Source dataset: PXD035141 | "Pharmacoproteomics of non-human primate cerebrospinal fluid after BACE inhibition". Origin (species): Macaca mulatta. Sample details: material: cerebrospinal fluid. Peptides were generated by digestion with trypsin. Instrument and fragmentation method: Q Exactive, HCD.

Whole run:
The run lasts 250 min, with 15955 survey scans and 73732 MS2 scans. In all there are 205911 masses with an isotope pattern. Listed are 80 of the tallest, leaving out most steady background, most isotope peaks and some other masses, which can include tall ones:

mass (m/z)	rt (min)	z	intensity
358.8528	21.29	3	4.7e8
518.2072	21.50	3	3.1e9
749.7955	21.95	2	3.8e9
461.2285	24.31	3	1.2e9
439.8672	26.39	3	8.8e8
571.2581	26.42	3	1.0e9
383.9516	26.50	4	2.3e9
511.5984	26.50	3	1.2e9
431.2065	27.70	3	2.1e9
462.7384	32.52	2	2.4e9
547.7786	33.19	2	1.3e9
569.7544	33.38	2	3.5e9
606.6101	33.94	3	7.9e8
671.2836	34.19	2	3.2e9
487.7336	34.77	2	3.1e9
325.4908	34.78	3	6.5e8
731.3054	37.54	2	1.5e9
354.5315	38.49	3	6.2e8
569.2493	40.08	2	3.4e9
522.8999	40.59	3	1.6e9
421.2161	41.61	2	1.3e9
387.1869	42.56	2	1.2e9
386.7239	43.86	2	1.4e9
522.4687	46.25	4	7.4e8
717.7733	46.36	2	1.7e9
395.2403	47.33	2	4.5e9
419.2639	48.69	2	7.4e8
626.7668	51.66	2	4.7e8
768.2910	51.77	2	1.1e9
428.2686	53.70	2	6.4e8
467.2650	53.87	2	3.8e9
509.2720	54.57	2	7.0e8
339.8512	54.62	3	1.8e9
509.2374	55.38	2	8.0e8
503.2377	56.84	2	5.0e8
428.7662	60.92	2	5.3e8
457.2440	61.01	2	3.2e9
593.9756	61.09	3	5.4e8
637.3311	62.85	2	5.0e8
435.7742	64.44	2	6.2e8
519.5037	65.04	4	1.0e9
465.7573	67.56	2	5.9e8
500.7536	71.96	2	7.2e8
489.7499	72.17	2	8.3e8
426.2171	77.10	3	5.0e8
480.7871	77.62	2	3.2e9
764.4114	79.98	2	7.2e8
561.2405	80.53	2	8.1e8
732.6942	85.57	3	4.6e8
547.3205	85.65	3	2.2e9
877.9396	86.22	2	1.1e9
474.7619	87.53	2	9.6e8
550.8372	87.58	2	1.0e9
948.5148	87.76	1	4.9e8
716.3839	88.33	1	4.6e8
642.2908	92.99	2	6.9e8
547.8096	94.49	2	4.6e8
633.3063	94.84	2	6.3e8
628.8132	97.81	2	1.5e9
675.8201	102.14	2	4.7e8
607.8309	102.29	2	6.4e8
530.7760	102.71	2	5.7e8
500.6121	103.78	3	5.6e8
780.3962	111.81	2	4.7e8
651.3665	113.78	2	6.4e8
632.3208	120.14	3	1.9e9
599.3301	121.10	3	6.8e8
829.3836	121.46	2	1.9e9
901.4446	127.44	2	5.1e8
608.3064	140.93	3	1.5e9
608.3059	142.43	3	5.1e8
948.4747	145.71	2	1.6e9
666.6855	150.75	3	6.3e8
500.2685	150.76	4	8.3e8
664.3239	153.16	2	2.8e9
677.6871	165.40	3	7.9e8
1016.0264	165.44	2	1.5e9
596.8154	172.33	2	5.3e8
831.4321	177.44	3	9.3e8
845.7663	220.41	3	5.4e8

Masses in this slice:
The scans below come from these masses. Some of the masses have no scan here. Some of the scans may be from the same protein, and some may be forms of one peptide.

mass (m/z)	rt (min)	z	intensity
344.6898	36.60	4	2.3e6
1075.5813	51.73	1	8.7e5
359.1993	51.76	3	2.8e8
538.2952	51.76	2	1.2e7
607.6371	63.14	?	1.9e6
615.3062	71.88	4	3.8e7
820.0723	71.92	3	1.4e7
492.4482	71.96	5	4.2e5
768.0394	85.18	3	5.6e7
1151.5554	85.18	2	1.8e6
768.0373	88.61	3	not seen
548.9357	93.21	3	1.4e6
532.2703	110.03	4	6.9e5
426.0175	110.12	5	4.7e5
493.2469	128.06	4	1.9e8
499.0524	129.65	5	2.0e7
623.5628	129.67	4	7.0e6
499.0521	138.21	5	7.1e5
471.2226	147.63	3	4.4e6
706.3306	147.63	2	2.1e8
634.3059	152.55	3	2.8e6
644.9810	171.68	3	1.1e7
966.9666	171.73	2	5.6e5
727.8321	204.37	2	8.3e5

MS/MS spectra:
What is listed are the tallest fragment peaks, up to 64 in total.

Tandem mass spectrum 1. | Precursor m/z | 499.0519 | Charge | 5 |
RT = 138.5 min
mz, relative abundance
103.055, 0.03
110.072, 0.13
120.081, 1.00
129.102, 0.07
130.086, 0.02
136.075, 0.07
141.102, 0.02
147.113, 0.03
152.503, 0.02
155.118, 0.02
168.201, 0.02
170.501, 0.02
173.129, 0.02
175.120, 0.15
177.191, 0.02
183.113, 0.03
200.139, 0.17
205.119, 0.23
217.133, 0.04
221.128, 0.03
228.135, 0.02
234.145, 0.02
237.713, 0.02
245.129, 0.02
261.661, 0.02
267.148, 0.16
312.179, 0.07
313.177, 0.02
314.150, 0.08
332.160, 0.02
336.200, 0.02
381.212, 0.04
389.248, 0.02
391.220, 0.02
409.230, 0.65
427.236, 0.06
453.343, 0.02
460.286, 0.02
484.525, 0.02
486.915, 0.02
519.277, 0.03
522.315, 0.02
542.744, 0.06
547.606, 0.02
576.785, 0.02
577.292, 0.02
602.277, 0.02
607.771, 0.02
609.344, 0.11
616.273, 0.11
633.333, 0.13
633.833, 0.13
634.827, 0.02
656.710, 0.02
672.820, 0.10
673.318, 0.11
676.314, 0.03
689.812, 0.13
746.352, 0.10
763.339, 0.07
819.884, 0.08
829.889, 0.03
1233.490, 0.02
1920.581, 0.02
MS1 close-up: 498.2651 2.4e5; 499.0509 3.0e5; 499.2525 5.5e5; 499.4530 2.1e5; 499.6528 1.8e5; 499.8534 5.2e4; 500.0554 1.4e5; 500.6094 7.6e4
Explained peaks: y1 175.120, y2 312.179, y3 409.230, y3 2+ 205.119, y4 522.315, y4 2+ 261.661, y5 609.344, y7 2+ 427.236, b11 2+ 689.812, b12 2+ 763.339, b13 2+ 819.884, y3-H2O 391.220, a2 267.148, internal-PF-CO 217.133, internal-PF 245.129, internal-PFS-H2O 314.150, internal-PFS 332.160, H immonium 110.072, F immonium 120.081, Y immonium 136.075
Top candidate: FFAREPQDSYHFLPFSLPHR - good

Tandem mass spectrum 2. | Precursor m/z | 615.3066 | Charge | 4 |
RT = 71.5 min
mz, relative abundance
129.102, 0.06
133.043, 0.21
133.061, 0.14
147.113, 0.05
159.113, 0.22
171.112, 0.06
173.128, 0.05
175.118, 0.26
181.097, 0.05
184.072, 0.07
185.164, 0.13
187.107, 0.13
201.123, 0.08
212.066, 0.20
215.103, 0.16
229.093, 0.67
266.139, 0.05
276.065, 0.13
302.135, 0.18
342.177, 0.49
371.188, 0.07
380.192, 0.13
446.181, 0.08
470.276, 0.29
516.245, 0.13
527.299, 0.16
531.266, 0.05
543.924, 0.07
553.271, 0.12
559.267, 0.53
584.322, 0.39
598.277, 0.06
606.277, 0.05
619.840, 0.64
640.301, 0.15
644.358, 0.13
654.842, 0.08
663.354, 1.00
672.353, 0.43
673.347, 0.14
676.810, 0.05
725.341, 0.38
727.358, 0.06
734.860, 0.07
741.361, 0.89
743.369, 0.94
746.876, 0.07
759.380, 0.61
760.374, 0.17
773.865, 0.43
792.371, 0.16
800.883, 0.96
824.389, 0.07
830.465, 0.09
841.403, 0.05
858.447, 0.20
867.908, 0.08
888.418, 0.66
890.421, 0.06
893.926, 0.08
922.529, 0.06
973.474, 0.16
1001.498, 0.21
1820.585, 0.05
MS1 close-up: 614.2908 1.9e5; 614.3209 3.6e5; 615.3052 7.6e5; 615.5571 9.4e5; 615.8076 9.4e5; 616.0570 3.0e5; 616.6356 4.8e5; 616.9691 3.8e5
Explained peaks: y1 175.118, y8 2+ 470.276, y9 2+ 527.299, y10 2+ 584.322, y11 2+ 619.840, y12 2+ 663.354, y13 2+ 743.369, y14 2+ 800.883, y16 2+ 893.926, b3 446.181, b4 559.267, b5 672.353, b6 759.380, b6 2+ 380.192, b7 858.447, b8 973.474, y8-NH3 922.529, y12-NH3 2+ 654.842, y13-NH3 2+ 734.860, y14-NH3 2+ 792.371, y15-H2O 2+ 841.403, b6-H2O 741.361, b6-H2O 2+ 371.188, a1 133.043, a4 531.266, a5 644.358, internal-SV-CO 159.113, internal-LS-CO 173.128, internal-SV 187.107, internal-LS 201.123, internal-VD 215.103, internal-NN 229.093, internal-DC[+57.0215] 276.065, internal-SVD 302.135
Top candidate: C[+57.0215]REILSVDC[+57.0215]SANNPAQAQLRR - firm

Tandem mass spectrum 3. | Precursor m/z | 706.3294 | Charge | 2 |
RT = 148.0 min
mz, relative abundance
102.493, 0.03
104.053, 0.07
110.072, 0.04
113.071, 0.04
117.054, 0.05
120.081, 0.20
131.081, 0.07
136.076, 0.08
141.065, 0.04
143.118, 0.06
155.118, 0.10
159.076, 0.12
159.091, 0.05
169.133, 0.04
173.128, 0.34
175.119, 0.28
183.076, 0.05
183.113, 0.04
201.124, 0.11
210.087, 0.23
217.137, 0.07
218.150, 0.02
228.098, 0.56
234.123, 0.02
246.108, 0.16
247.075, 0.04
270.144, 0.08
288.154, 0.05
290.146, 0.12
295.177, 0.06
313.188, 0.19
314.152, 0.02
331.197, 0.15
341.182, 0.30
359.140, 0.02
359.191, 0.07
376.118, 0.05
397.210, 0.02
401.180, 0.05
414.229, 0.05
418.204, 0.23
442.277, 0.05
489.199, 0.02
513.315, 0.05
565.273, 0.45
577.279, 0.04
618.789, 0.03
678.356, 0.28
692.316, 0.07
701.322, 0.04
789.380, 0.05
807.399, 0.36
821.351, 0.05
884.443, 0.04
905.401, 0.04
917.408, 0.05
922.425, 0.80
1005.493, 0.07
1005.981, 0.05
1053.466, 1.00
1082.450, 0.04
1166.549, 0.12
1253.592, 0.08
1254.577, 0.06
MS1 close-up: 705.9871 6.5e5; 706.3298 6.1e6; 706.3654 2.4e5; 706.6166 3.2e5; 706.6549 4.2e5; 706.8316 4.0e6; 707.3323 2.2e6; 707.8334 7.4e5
Explained peaks: y1 175.119, y2 290.146, y3 418.204, y4 565.273, y5 678.356, y6 807.399, y7 922.425, y8 1053.466, y9 1166.549, y10 1253.592, b2 159.076, b3 246.108, b4 359.191, y3-NH3 401.180, y7-NH3 905.401, b2-H2O 141.065, b3-H2O 228.098, b4-H2O 341.182, a2 131.081, a4 331.197, internal-SI-CO 173.128, internal-SI-H2O 183.113, internal-SI 201.124, internal-MD 247.075, internal-SSI-H2O 270.144, internal-SSI 288.154, internal-MDE 376.118, internal-IMDE 489.199, M immonium 104.053, F immonium 120.081
Top candidate: ASSIMDELFQDR - firm

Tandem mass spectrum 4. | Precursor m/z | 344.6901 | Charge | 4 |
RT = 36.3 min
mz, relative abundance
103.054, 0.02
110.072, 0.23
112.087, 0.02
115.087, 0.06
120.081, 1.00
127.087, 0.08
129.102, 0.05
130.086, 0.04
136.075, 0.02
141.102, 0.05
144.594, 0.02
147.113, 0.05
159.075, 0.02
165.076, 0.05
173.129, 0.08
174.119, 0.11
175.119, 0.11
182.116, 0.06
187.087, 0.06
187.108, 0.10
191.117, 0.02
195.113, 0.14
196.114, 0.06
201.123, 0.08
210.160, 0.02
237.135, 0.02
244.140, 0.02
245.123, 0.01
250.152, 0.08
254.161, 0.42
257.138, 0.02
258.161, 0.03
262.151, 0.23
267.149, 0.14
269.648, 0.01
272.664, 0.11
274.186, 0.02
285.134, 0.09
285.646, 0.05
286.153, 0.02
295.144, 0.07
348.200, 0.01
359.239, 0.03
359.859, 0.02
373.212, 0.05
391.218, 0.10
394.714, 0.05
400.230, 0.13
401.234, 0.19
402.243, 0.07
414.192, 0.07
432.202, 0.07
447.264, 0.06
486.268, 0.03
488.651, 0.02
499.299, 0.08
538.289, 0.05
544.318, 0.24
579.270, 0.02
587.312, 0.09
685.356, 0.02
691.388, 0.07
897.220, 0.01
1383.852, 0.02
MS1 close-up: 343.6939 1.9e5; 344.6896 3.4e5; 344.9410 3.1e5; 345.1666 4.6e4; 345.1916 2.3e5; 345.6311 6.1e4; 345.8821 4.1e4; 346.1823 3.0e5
Explained peaks: y1 175.119, y2 262.151, y3 447.264, y4 544.318, y4 2+ 272.664, y5 691.388, b2 254.161, b3 391.218, b3 2+ 196.114, b4 538.289, b4 2+ 269.648, b5 685.356, y2-H2O 244.140, y2-NH3 245.123, b2-NH3 237.135, b3-H2O 373.212, b3-H2O 2+ 187.108, internal-HF-CO 257.138, internal-FF-CO 267.149, internal-HF 285.134, internal-FF 295.144, internal-HFF 432.202, internal-HFFF 579.270, H immonium 110.072, R-NH3 immonium 112.087, F immonium 120.081
Top candidate: RPHFFFPK[+57.0215]SR - good

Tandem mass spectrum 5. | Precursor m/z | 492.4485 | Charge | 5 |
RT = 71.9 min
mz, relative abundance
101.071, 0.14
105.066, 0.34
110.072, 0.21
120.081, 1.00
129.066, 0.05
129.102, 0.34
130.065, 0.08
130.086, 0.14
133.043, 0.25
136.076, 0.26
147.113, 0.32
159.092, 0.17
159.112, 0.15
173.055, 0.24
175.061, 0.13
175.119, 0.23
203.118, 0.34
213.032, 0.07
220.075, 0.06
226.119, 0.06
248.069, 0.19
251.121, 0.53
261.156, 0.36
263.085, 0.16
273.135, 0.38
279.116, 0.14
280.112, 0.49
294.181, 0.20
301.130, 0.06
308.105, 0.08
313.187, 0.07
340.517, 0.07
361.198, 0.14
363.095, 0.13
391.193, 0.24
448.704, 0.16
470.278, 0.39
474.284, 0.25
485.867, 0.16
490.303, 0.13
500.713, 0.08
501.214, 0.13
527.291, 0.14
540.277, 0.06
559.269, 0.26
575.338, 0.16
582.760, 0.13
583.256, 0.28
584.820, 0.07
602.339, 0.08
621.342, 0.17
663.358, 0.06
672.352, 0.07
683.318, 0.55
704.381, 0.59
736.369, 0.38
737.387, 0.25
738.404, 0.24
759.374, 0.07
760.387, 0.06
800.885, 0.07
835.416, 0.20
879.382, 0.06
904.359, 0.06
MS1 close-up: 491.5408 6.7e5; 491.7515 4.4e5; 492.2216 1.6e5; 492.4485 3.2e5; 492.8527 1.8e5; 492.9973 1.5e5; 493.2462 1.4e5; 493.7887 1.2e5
The same neutral mass as scan 2, in a different charge state and at about the same time. The peaks in common include scan 2's b4, b5, b6, y1, y8 2+, y9 2+, y12 2+ and y14 2+.
Explained peaks: y1 175.119, y8 2+ 470.278, y9 2+ 527.291, y12 2+ 663.358, y14 2+ 800.885, b4 559.269, b5 672.352, b6 759.374, a1 133.043, Q immonium 101.071
Top candidate: C[+57.0215]REILSVDC[+57.0215]SANNPAQAQLRR - good

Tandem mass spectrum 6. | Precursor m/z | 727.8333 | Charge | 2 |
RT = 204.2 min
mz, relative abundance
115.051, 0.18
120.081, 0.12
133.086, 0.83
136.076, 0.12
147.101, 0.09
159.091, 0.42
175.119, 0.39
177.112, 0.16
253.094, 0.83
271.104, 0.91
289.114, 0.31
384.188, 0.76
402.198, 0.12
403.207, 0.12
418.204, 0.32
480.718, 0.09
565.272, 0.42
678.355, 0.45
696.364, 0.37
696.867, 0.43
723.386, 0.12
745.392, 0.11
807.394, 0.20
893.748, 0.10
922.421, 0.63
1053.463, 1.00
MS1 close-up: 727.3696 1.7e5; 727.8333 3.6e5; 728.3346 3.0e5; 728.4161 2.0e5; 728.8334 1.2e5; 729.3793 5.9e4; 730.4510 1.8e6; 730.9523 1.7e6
Compared with scan 3, this peptide measures about 43.01 Da heavier. Shared peaks include scan 3's y1, y3, y4, y5, y6, y7 and y8. Moved by the same mass: scan 3's b3 to 289.114, b4 to 402.198.
Explained peaks: y1 175.119, y3 418.204, y4 565.272, y5 678.355, y6 807.394, y7 922.421, y8 1053.463, b1 115.051, b3 289.114, b4 402.198, b3-H2O 271.104, b4-H2O 384.188, F immonium 120.081
Top candidate: [+43.0058]-ASSIMDELFQDR - good

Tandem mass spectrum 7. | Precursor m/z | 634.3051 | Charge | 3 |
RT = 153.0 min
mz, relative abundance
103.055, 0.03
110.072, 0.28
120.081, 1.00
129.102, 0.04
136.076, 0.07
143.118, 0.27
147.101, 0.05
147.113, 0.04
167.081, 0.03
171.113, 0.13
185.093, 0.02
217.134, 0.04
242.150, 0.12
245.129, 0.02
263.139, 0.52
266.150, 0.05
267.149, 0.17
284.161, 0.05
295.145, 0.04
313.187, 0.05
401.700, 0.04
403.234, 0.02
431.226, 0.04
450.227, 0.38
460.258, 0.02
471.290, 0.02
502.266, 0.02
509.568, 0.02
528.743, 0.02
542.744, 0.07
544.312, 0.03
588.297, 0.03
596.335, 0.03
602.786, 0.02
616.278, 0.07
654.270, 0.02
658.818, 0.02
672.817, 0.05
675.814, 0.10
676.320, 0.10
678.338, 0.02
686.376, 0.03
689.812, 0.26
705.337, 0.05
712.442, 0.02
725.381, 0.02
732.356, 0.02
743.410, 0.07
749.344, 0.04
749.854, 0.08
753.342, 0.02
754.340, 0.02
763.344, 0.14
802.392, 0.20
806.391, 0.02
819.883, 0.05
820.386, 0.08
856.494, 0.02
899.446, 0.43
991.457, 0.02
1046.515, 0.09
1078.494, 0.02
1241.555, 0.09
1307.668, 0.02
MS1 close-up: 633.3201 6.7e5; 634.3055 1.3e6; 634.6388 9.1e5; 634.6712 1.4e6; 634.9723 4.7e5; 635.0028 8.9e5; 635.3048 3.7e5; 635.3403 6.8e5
Compared with scan 1, the neutral mass is about 590.33 Da lighter. The peaks in common include that scan's b11 2+, b12 2+ and b13 2+.
Explained peaks: y2 263.139, b2 295.145, b8 991.457, b9 1078.494, b10 1241.555, b11 2+ 689.812, b12 2+ 763.344, b13 2+ 819.883, y2-H2O 245.129, b12-H2O 2+ 754.340, a2 267.149, H immonium 110.072, F immonium 120.081, Y immonium 136.076, b13 2+ isotope 820.386
Top candidate: FFAREPQDSYHFLPF - firm

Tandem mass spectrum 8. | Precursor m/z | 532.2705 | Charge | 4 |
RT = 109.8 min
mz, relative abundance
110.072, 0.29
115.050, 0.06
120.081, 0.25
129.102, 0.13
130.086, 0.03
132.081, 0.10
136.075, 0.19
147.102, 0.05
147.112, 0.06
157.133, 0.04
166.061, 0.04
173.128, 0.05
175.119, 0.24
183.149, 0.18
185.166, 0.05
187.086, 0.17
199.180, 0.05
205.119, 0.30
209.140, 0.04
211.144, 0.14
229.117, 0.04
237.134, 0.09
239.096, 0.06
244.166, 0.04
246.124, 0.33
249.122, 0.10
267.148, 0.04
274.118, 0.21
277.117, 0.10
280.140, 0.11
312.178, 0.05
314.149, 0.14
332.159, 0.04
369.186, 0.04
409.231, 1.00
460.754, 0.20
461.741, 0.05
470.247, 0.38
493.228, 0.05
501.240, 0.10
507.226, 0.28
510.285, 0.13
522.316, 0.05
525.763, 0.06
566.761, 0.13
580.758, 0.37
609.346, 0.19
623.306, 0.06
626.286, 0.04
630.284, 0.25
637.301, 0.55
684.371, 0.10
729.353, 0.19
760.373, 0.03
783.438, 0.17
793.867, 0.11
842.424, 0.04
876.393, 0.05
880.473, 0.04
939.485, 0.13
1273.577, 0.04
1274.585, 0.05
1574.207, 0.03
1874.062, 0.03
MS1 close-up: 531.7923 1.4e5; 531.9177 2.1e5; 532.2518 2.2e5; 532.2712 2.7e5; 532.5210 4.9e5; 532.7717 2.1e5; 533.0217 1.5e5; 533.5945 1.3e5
Relative to scan 1, this peptide measures about 365.17 Da lighter. The peaks in common include scan 1's y1, y2, y3, y3 2+, y4 and y5. Moved by the same mass, divided by the ion's charge: scan 1's b11 2+ to 507.226 (b8 2+ here), b12 2+ to 580.758 (b9 2+ here), b13 2+ to 637.301 (b10 2+ here).
Explained peaks: y1 175.119, y2 312.178, y3 409.231, y3 2+ 205.119, y4 522.316, y5 609.346, b5 626.286, b7 876.393, b8 2+ 507.226, b9 2+ 580.758, b10 2+ 637.301, b13-H2O 2+ 793.867, internal-LP-CO 183.149, internal-LP 211.144, internal-PFS-H2O 314.149, internal-PFS 332.159, H immonium 110.072, F immonium 120.081, Y immonium 136.075
Top candidate: REPQDSYHFLPFSLPHR - firm

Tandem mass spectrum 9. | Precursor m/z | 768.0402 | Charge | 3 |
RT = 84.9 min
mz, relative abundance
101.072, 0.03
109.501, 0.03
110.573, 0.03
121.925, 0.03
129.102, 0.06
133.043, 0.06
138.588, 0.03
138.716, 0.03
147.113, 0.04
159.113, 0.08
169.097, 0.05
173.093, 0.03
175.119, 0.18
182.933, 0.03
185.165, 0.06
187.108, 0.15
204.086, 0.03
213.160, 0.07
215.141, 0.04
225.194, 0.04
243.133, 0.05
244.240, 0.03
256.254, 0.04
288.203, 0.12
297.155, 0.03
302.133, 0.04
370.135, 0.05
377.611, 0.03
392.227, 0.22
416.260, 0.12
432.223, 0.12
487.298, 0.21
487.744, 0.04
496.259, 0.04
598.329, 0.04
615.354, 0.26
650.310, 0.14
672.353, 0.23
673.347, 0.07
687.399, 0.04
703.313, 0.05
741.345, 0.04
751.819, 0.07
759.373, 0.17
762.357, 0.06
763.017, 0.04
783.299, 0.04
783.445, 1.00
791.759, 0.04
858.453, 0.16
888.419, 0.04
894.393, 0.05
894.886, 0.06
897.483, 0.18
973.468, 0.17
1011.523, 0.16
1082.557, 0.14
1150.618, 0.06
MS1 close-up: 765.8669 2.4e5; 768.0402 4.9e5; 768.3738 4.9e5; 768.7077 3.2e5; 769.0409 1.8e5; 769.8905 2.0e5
Compared with scan 2, the neutral mass is about 156.10 Da lighter. Recurring here: scan 2's b5, b6, b7, b8 and y1. Shifted by that mass, divided by the ion's charge: scan 2's y8 2+ to 392.227 (y7 2+ here).
Explained peaks: y1 175.119, y2 288.203, y3 416.260, y4 487.298, y5 615.354, y7 783.445, y7 2+ 392.227, y8 897.483, y9 1011.523, y10 1082.557, b5 672.353, b6 759.373, b7 858.453, b8 973.468, b12 2+ 703.313, y5-NH3 598.329, b13-NH3 2+ 751.819, a1 133.043, p-NH3 3+ 762.357, internal-SV-CO 159.113, internal-PA 169.097, internal-SV 187.108, internal-EI 243.133, internal-PAQ 297.155, internal-SVD 302.133, Q immonium 101.072
Top candidate: C[+57.0215]REILSVDC[+57.0215]SANNPAQAQLR - firm

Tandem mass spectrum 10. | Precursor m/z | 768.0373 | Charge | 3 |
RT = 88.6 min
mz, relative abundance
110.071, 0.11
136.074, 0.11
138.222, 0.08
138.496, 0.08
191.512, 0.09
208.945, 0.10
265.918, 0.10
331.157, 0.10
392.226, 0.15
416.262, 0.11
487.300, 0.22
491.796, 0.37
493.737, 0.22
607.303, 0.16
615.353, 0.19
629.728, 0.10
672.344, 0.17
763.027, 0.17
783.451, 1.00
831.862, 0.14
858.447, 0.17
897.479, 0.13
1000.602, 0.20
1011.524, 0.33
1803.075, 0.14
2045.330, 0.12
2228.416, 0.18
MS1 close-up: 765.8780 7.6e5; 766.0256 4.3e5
Same precursor as scan 9, but 4 min later. Recurring here: scan 9's b7, y3, y4, y5, y7, y7 2+, y8 and y9.
Explained peaks: y3 416.262, y4 487.300, y5 615.353, y7 783.451, y7 2+ 392.226, y8 897.479, y9 1011.524, b5 672.344, b7 858.447
Top candidate: C[+57.0215]REILSVDC[+57.0215]SANNPAQAQLR - good

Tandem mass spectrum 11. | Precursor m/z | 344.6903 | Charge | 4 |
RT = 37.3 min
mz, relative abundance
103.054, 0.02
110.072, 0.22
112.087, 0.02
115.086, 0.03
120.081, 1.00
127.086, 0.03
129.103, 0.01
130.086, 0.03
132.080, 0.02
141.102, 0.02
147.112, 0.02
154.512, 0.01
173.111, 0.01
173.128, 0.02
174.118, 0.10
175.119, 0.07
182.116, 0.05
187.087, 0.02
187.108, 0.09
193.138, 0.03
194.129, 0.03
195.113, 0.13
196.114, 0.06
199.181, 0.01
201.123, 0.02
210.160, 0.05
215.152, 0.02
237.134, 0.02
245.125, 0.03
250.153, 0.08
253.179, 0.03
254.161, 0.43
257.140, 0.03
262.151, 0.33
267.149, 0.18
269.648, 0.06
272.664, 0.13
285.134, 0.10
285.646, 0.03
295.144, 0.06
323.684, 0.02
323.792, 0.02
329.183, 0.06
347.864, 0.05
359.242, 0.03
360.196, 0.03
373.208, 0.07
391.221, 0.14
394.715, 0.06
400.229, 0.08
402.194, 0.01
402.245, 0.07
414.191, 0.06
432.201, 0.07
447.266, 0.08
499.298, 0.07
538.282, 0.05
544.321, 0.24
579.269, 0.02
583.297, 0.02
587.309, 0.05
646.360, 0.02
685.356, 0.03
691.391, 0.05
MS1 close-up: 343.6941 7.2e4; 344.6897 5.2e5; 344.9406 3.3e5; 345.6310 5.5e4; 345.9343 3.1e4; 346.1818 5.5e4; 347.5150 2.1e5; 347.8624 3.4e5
Same precursor as scan 4. Recurring here: that scan's b4 2+, b5, y1, y2, y3, y4, y4 2+ and y5.
Explained peaks: y1 175.119, y2 262.151, y3 447.266, y4 544.321, y4 2+ 272.664, y5 691.391, y7 3+ 329.183, b2 254.161, b3 391.221, b3 2+ 196.114, b4 538.282, b4 2+ 269.648, b5 685.356, y2-NH3 245.125, b2-NH3 237.134, b3-H2O 373.208, b3-H2O 2+ 187.108, internal-HF-CO 257.140, internal-FF-CO 267.149, internal-HF 285.134, internal-FF 295.144, internal-HFF 432.201, internal-HFFF 579.269, H immonium 110.072, R-NH3 immonium 112.087, F immonium 120.081
Top candidate: RPHFFFPK[+57.0215]SR - good

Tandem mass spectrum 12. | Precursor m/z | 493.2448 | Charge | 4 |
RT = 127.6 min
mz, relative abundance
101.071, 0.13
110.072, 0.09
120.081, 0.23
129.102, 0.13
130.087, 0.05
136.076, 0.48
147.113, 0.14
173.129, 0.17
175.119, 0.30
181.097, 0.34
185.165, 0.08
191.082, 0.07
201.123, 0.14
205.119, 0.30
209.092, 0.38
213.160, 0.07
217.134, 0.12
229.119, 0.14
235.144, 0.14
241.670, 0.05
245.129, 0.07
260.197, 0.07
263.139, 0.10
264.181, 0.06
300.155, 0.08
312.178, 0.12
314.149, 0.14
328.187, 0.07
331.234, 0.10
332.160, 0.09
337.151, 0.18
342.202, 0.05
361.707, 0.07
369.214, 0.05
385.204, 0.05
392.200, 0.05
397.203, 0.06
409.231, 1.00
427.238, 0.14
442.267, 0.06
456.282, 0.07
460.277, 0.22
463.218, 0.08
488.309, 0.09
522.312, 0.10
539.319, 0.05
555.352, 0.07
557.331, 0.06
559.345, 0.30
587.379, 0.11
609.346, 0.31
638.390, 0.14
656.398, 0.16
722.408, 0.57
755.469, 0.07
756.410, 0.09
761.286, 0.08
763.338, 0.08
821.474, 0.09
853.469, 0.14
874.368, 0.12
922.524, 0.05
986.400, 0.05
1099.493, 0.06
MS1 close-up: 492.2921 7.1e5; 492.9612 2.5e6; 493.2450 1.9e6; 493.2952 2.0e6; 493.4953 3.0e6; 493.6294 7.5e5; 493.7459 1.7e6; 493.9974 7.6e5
Compared with scan 8, this peptide measures about 156.10 Da lighter. Recurring here: scan 8's y1, y2, y3, y3 2+, y4 and y5.
Explained peaks: y1 175.119, y2 312.178, y3 409.231, y3 2+ 205.119, y4 522.312, y5 609.346, y6 756.410, y7 853.469, y7 2+ 427.238, y3-NH3 392.200, b2-H2O 209.092, b3-H2O 337.151, b8-H2O 986.400, b9-H2O 1099.493, internal-SL-CO 173.129, internal-SL 201.123, internal-PF-CO 217.134, internal-PF 245.129, internal-PFS-H2O 314.149, internal-PFS 332.160, Q immonium 101.071, H immonium 110.072, F immonium 120.081, Y immonium 136.076
Top candidate: EPQDSYHFLPFSLPHR - good
Another precursor seems to contribute: VKDLVTVYVEALK [z=3] - y1 147.113, y2 260.197, y3 331.234, b4 456.282, y4 460.277, b5 555.352, y5 559.345, b6 656.398, y6 722.408, b7 755.469, y7 821.474, y8 922.524

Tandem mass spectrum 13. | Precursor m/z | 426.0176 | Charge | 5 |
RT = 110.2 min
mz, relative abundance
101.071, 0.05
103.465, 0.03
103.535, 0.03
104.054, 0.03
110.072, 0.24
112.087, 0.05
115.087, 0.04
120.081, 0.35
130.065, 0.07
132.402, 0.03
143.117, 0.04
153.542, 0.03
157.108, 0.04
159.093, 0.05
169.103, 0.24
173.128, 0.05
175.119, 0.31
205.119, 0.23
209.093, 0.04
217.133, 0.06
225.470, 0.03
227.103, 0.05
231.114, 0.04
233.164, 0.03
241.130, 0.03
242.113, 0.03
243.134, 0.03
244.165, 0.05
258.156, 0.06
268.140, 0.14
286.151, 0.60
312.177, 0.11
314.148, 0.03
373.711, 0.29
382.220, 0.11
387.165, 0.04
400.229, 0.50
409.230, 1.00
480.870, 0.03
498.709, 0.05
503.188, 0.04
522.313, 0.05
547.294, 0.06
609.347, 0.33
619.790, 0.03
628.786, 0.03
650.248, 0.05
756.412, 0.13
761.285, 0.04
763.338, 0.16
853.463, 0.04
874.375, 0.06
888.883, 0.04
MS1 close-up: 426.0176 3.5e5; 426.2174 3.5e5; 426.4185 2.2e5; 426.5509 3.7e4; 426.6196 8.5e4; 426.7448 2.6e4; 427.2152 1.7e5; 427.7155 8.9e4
The same neutral mass as scan 8, in a different charge state and at about the same time. Shared peaks include scan 8's y1, y2, y3, y3 2+, y4 and y5.
Explained peaks: y1 175.119, y2 312.177, y3 409.230, y3 2+ 205.119, y4 522.313, y5 609.347, y6 756.412, y7 853.463, b2 286.151, y1-H2O 157.108, b2-H2O 268.140, b8-NH3 2+ 498.709, b10-NH3 2+ 628.786, a2 258.156, internal-EP-H2O 209.093, internal-EP 227.103, internal-DSYH 503.188, Q immonium 101.071, H immonium 110.072, R-NH3 immonium 112.087, F immonium 120.081
Top candidate: REPQDSYHFLPFSLPHR - firm

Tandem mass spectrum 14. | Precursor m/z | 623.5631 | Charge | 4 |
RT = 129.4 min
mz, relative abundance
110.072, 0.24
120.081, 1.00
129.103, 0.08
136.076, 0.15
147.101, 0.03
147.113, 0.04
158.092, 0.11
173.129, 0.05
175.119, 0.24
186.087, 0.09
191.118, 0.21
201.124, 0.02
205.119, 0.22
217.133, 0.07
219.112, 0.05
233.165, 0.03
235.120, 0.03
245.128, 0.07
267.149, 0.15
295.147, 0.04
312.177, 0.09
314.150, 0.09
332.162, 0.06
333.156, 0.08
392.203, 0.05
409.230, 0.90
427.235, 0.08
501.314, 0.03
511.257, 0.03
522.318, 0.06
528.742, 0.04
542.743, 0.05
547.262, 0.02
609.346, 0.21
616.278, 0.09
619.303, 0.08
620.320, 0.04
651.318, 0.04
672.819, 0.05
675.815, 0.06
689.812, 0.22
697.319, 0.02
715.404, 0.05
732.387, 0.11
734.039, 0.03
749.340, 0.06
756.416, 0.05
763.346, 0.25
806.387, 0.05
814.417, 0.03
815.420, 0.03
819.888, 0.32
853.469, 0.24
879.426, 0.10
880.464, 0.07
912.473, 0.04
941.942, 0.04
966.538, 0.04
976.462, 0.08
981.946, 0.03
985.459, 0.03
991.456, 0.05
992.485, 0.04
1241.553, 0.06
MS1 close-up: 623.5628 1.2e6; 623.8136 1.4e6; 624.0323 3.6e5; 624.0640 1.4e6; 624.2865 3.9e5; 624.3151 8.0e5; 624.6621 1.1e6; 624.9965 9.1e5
Same neutral mass as scan 1, at another charge, but 9 min earlier. The peaks in common include scan 1's b13 2+, y1, y2, y3, y3 2+, y4, y5 and y7 2+.
Explained peaks: y1 175.119, y2 312.177, y3 409.230, y3 2+ 205.119, y4 522.318, y5 609.346, y6 756.416, y7 853.469, y7 2+ 427.235, y8 966.538, b2 295.147, b5 651.318, b8 991.456, b10 1241.553, b11 2+ 689.812, b12 2+ 763.346, b13 2+ 819.888, b15 2+ 941.942, b16 2+ 985.459, y1-NH3 158.092, y3-NH3 392.203, b16-H2O 2+ 976.462, a2 267.149, p-NH3 4+ 619.303, internal-SL-CO 173.129, internal-FA-CO 191.118, internal-SL 201.124, internal-PF-CO 217.133, internal-FA 219.112, internal-PH 235.120, internal-PF 245.128, internal-PFS-H2O 314.150, internal-PFS 332.162, H immonium 110.072, F immonium 120.081, Y immonium 136.076
Top candidate: FFAREPQDSYHFLPFSLPHR - firm

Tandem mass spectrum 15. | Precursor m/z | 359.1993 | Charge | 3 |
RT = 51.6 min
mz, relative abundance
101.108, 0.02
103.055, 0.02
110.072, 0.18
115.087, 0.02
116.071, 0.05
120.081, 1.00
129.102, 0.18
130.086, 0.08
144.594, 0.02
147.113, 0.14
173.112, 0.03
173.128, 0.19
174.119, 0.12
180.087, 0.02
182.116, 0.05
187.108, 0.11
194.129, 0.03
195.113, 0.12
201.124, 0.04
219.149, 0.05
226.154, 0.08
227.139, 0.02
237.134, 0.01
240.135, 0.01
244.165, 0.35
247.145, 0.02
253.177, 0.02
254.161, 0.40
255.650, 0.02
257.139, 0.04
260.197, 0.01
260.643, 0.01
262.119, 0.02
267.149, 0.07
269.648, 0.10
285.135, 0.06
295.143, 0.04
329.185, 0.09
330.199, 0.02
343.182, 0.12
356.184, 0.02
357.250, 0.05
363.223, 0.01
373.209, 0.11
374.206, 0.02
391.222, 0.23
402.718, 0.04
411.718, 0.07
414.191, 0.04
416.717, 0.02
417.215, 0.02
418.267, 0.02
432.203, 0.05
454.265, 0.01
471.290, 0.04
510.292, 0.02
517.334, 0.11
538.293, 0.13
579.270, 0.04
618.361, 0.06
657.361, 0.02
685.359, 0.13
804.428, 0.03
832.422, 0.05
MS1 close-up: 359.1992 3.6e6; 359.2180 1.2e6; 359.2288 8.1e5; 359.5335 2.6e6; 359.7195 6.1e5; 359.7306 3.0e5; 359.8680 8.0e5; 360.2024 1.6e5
Against scan 4, this peptide measures about 300.16 Da lighter. The peaks in common include that scan's b2, b3, b4, b4 2+ and b5. Shifted by that mass: that scan's y3 to 147.113 (y1 here), y4 to 244.165 (y2 here).
Explained peaks: y1 147.113, y2 244.165, y6 2+ 411.718, b2 254.161, b3 391.222, b4 538.293, b4 2+ 269.648, b5 685.359, b5 2+ 343.182, b6 832.422, b6 2+ 416.717, y1-H2O 129.102, y1-NH3 130.086, y2-H2O 226.154, y2-NH3 227.139, y3-NH3 374.206, b2-NH3 237.134, b3-H2O 373.209, b3-H2O 2+ 187.108, b4-H2O 2+ 260.643, a3 363.223, a4 510.292, a5 657.361, a6 804.428, internal-HF-CO 257.139, internal-FF-CO 267.149, internal-HF 285.135, internal-FF 295.143, internal-HFF 432.203, internal-HFFF 579.270, K immonium 101.108, H immonium 110.072, F immonium 120.081, b6 2+ isotope 417.215
Top candidate: RPHFFFPK - firm

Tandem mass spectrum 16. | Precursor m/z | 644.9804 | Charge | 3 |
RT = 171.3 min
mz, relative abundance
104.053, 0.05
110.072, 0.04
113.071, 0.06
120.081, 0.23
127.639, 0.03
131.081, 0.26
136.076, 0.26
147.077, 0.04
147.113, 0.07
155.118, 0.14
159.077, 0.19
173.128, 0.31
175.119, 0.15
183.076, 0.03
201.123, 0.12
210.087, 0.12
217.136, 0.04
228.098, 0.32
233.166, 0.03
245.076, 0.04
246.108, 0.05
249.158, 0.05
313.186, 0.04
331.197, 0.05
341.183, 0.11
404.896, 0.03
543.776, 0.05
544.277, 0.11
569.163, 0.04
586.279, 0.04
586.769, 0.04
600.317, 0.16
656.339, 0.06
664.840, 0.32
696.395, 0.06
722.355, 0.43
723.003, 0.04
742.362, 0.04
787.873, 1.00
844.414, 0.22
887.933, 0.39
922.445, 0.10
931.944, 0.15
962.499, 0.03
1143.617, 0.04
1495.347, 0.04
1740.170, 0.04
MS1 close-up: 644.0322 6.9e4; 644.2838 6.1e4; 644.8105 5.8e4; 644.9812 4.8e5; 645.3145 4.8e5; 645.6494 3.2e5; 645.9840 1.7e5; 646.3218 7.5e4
Relative to scan 3, this peptide measures about 521.28 Da heavier. The peaks in common include scan 3's b2, b3 and y1.
Explained peaks: y1 175.119, y5 696.395, y8 2+ 543.776, y9 2+ 600.317, y10 2+ 664.840, y11 2+ 722.355, y12 2+ 787.873, y13 2+ 844.414, y14 2+ 887.933, b2 159.077, b3 246.108, y7-NH3 922.445, b3-H2O 228.098, b4-H2O 341.183, a2 131.081, internal-SI-CO 173.128, internal-SI 201.123, internal-DE 245.076, M immonium 104.053, F immonium 120.081
Top candidate: ASSIMDELFQDRFFAR - firm

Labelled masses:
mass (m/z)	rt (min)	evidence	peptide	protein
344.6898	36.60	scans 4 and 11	RPHFFFPK[+57.0215]SR	CLU
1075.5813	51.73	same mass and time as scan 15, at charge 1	RPHFFFPK	CLU
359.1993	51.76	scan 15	RPHFFFPK	CLU
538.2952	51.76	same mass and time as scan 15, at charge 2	RPHFFFPK	CLU
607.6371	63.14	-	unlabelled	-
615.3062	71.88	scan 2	C[+57.0215]REILSVDC[+57.0215]SANNPAQAQLRR	CLU
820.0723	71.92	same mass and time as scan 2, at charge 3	C[+57.0215]REILSVDC[+57.0215]SANNPAQAQLRR	CLU
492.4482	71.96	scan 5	C[+57.0215]REILSVDC[+57.0215]SANNPAQAQLRR	CLU
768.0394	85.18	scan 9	C[+57.0215]REILSVDC[+57.0215]SANNPAQAQLR	CLU
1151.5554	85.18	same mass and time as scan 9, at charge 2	C[+57.0215]REILSVDC[+57.0215]SANNPAQAQLR	CLU
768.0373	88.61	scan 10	C[+57.0215]REILSVDC[+57.0215]SANNPAQAQLR	CLU
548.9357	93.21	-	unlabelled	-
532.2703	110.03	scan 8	REPQDSYHFLPFSLPHR	CLU
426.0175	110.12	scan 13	REPQDSYHFLPFSLPHR	CLU
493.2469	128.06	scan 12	EPQDSYHFLPFSLPHR	CLU
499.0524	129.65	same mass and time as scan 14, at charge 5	FFAREPQDSYHFLPFSLPHR	CLU
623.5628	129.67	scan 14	FFAREPQDSYHFLPFSLPHR	CLU
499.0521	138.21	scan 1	FFAREPQDSYHFLPFSLPHR	CLU
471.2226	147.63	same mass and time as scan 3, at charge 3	ASSIMDELFQDR	CLU
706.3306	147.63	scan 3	ASSIMDELFQDR	CLU
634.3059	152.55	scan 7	FFAREPQDSYHFLPF	CLU
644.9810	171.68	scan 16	ASSIMDELFQDRFFAR	CLU
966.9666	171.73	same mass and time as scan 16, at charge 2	ASSIMDELFQDRFFAR	CLU
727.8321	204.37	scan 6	[+43.0058]-ASSIMDELFQDR	CLU

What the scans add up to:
- Scans 1, 2, 3, 4, 5, 6, 7, 8, 9, 10, 11, 12, 13, 14, 15 and 16: 10 peptides of Clusterin (CLU, A0A5F7ZJ02). These scans cover residues 223-264 and 345-365 of its 489 residues.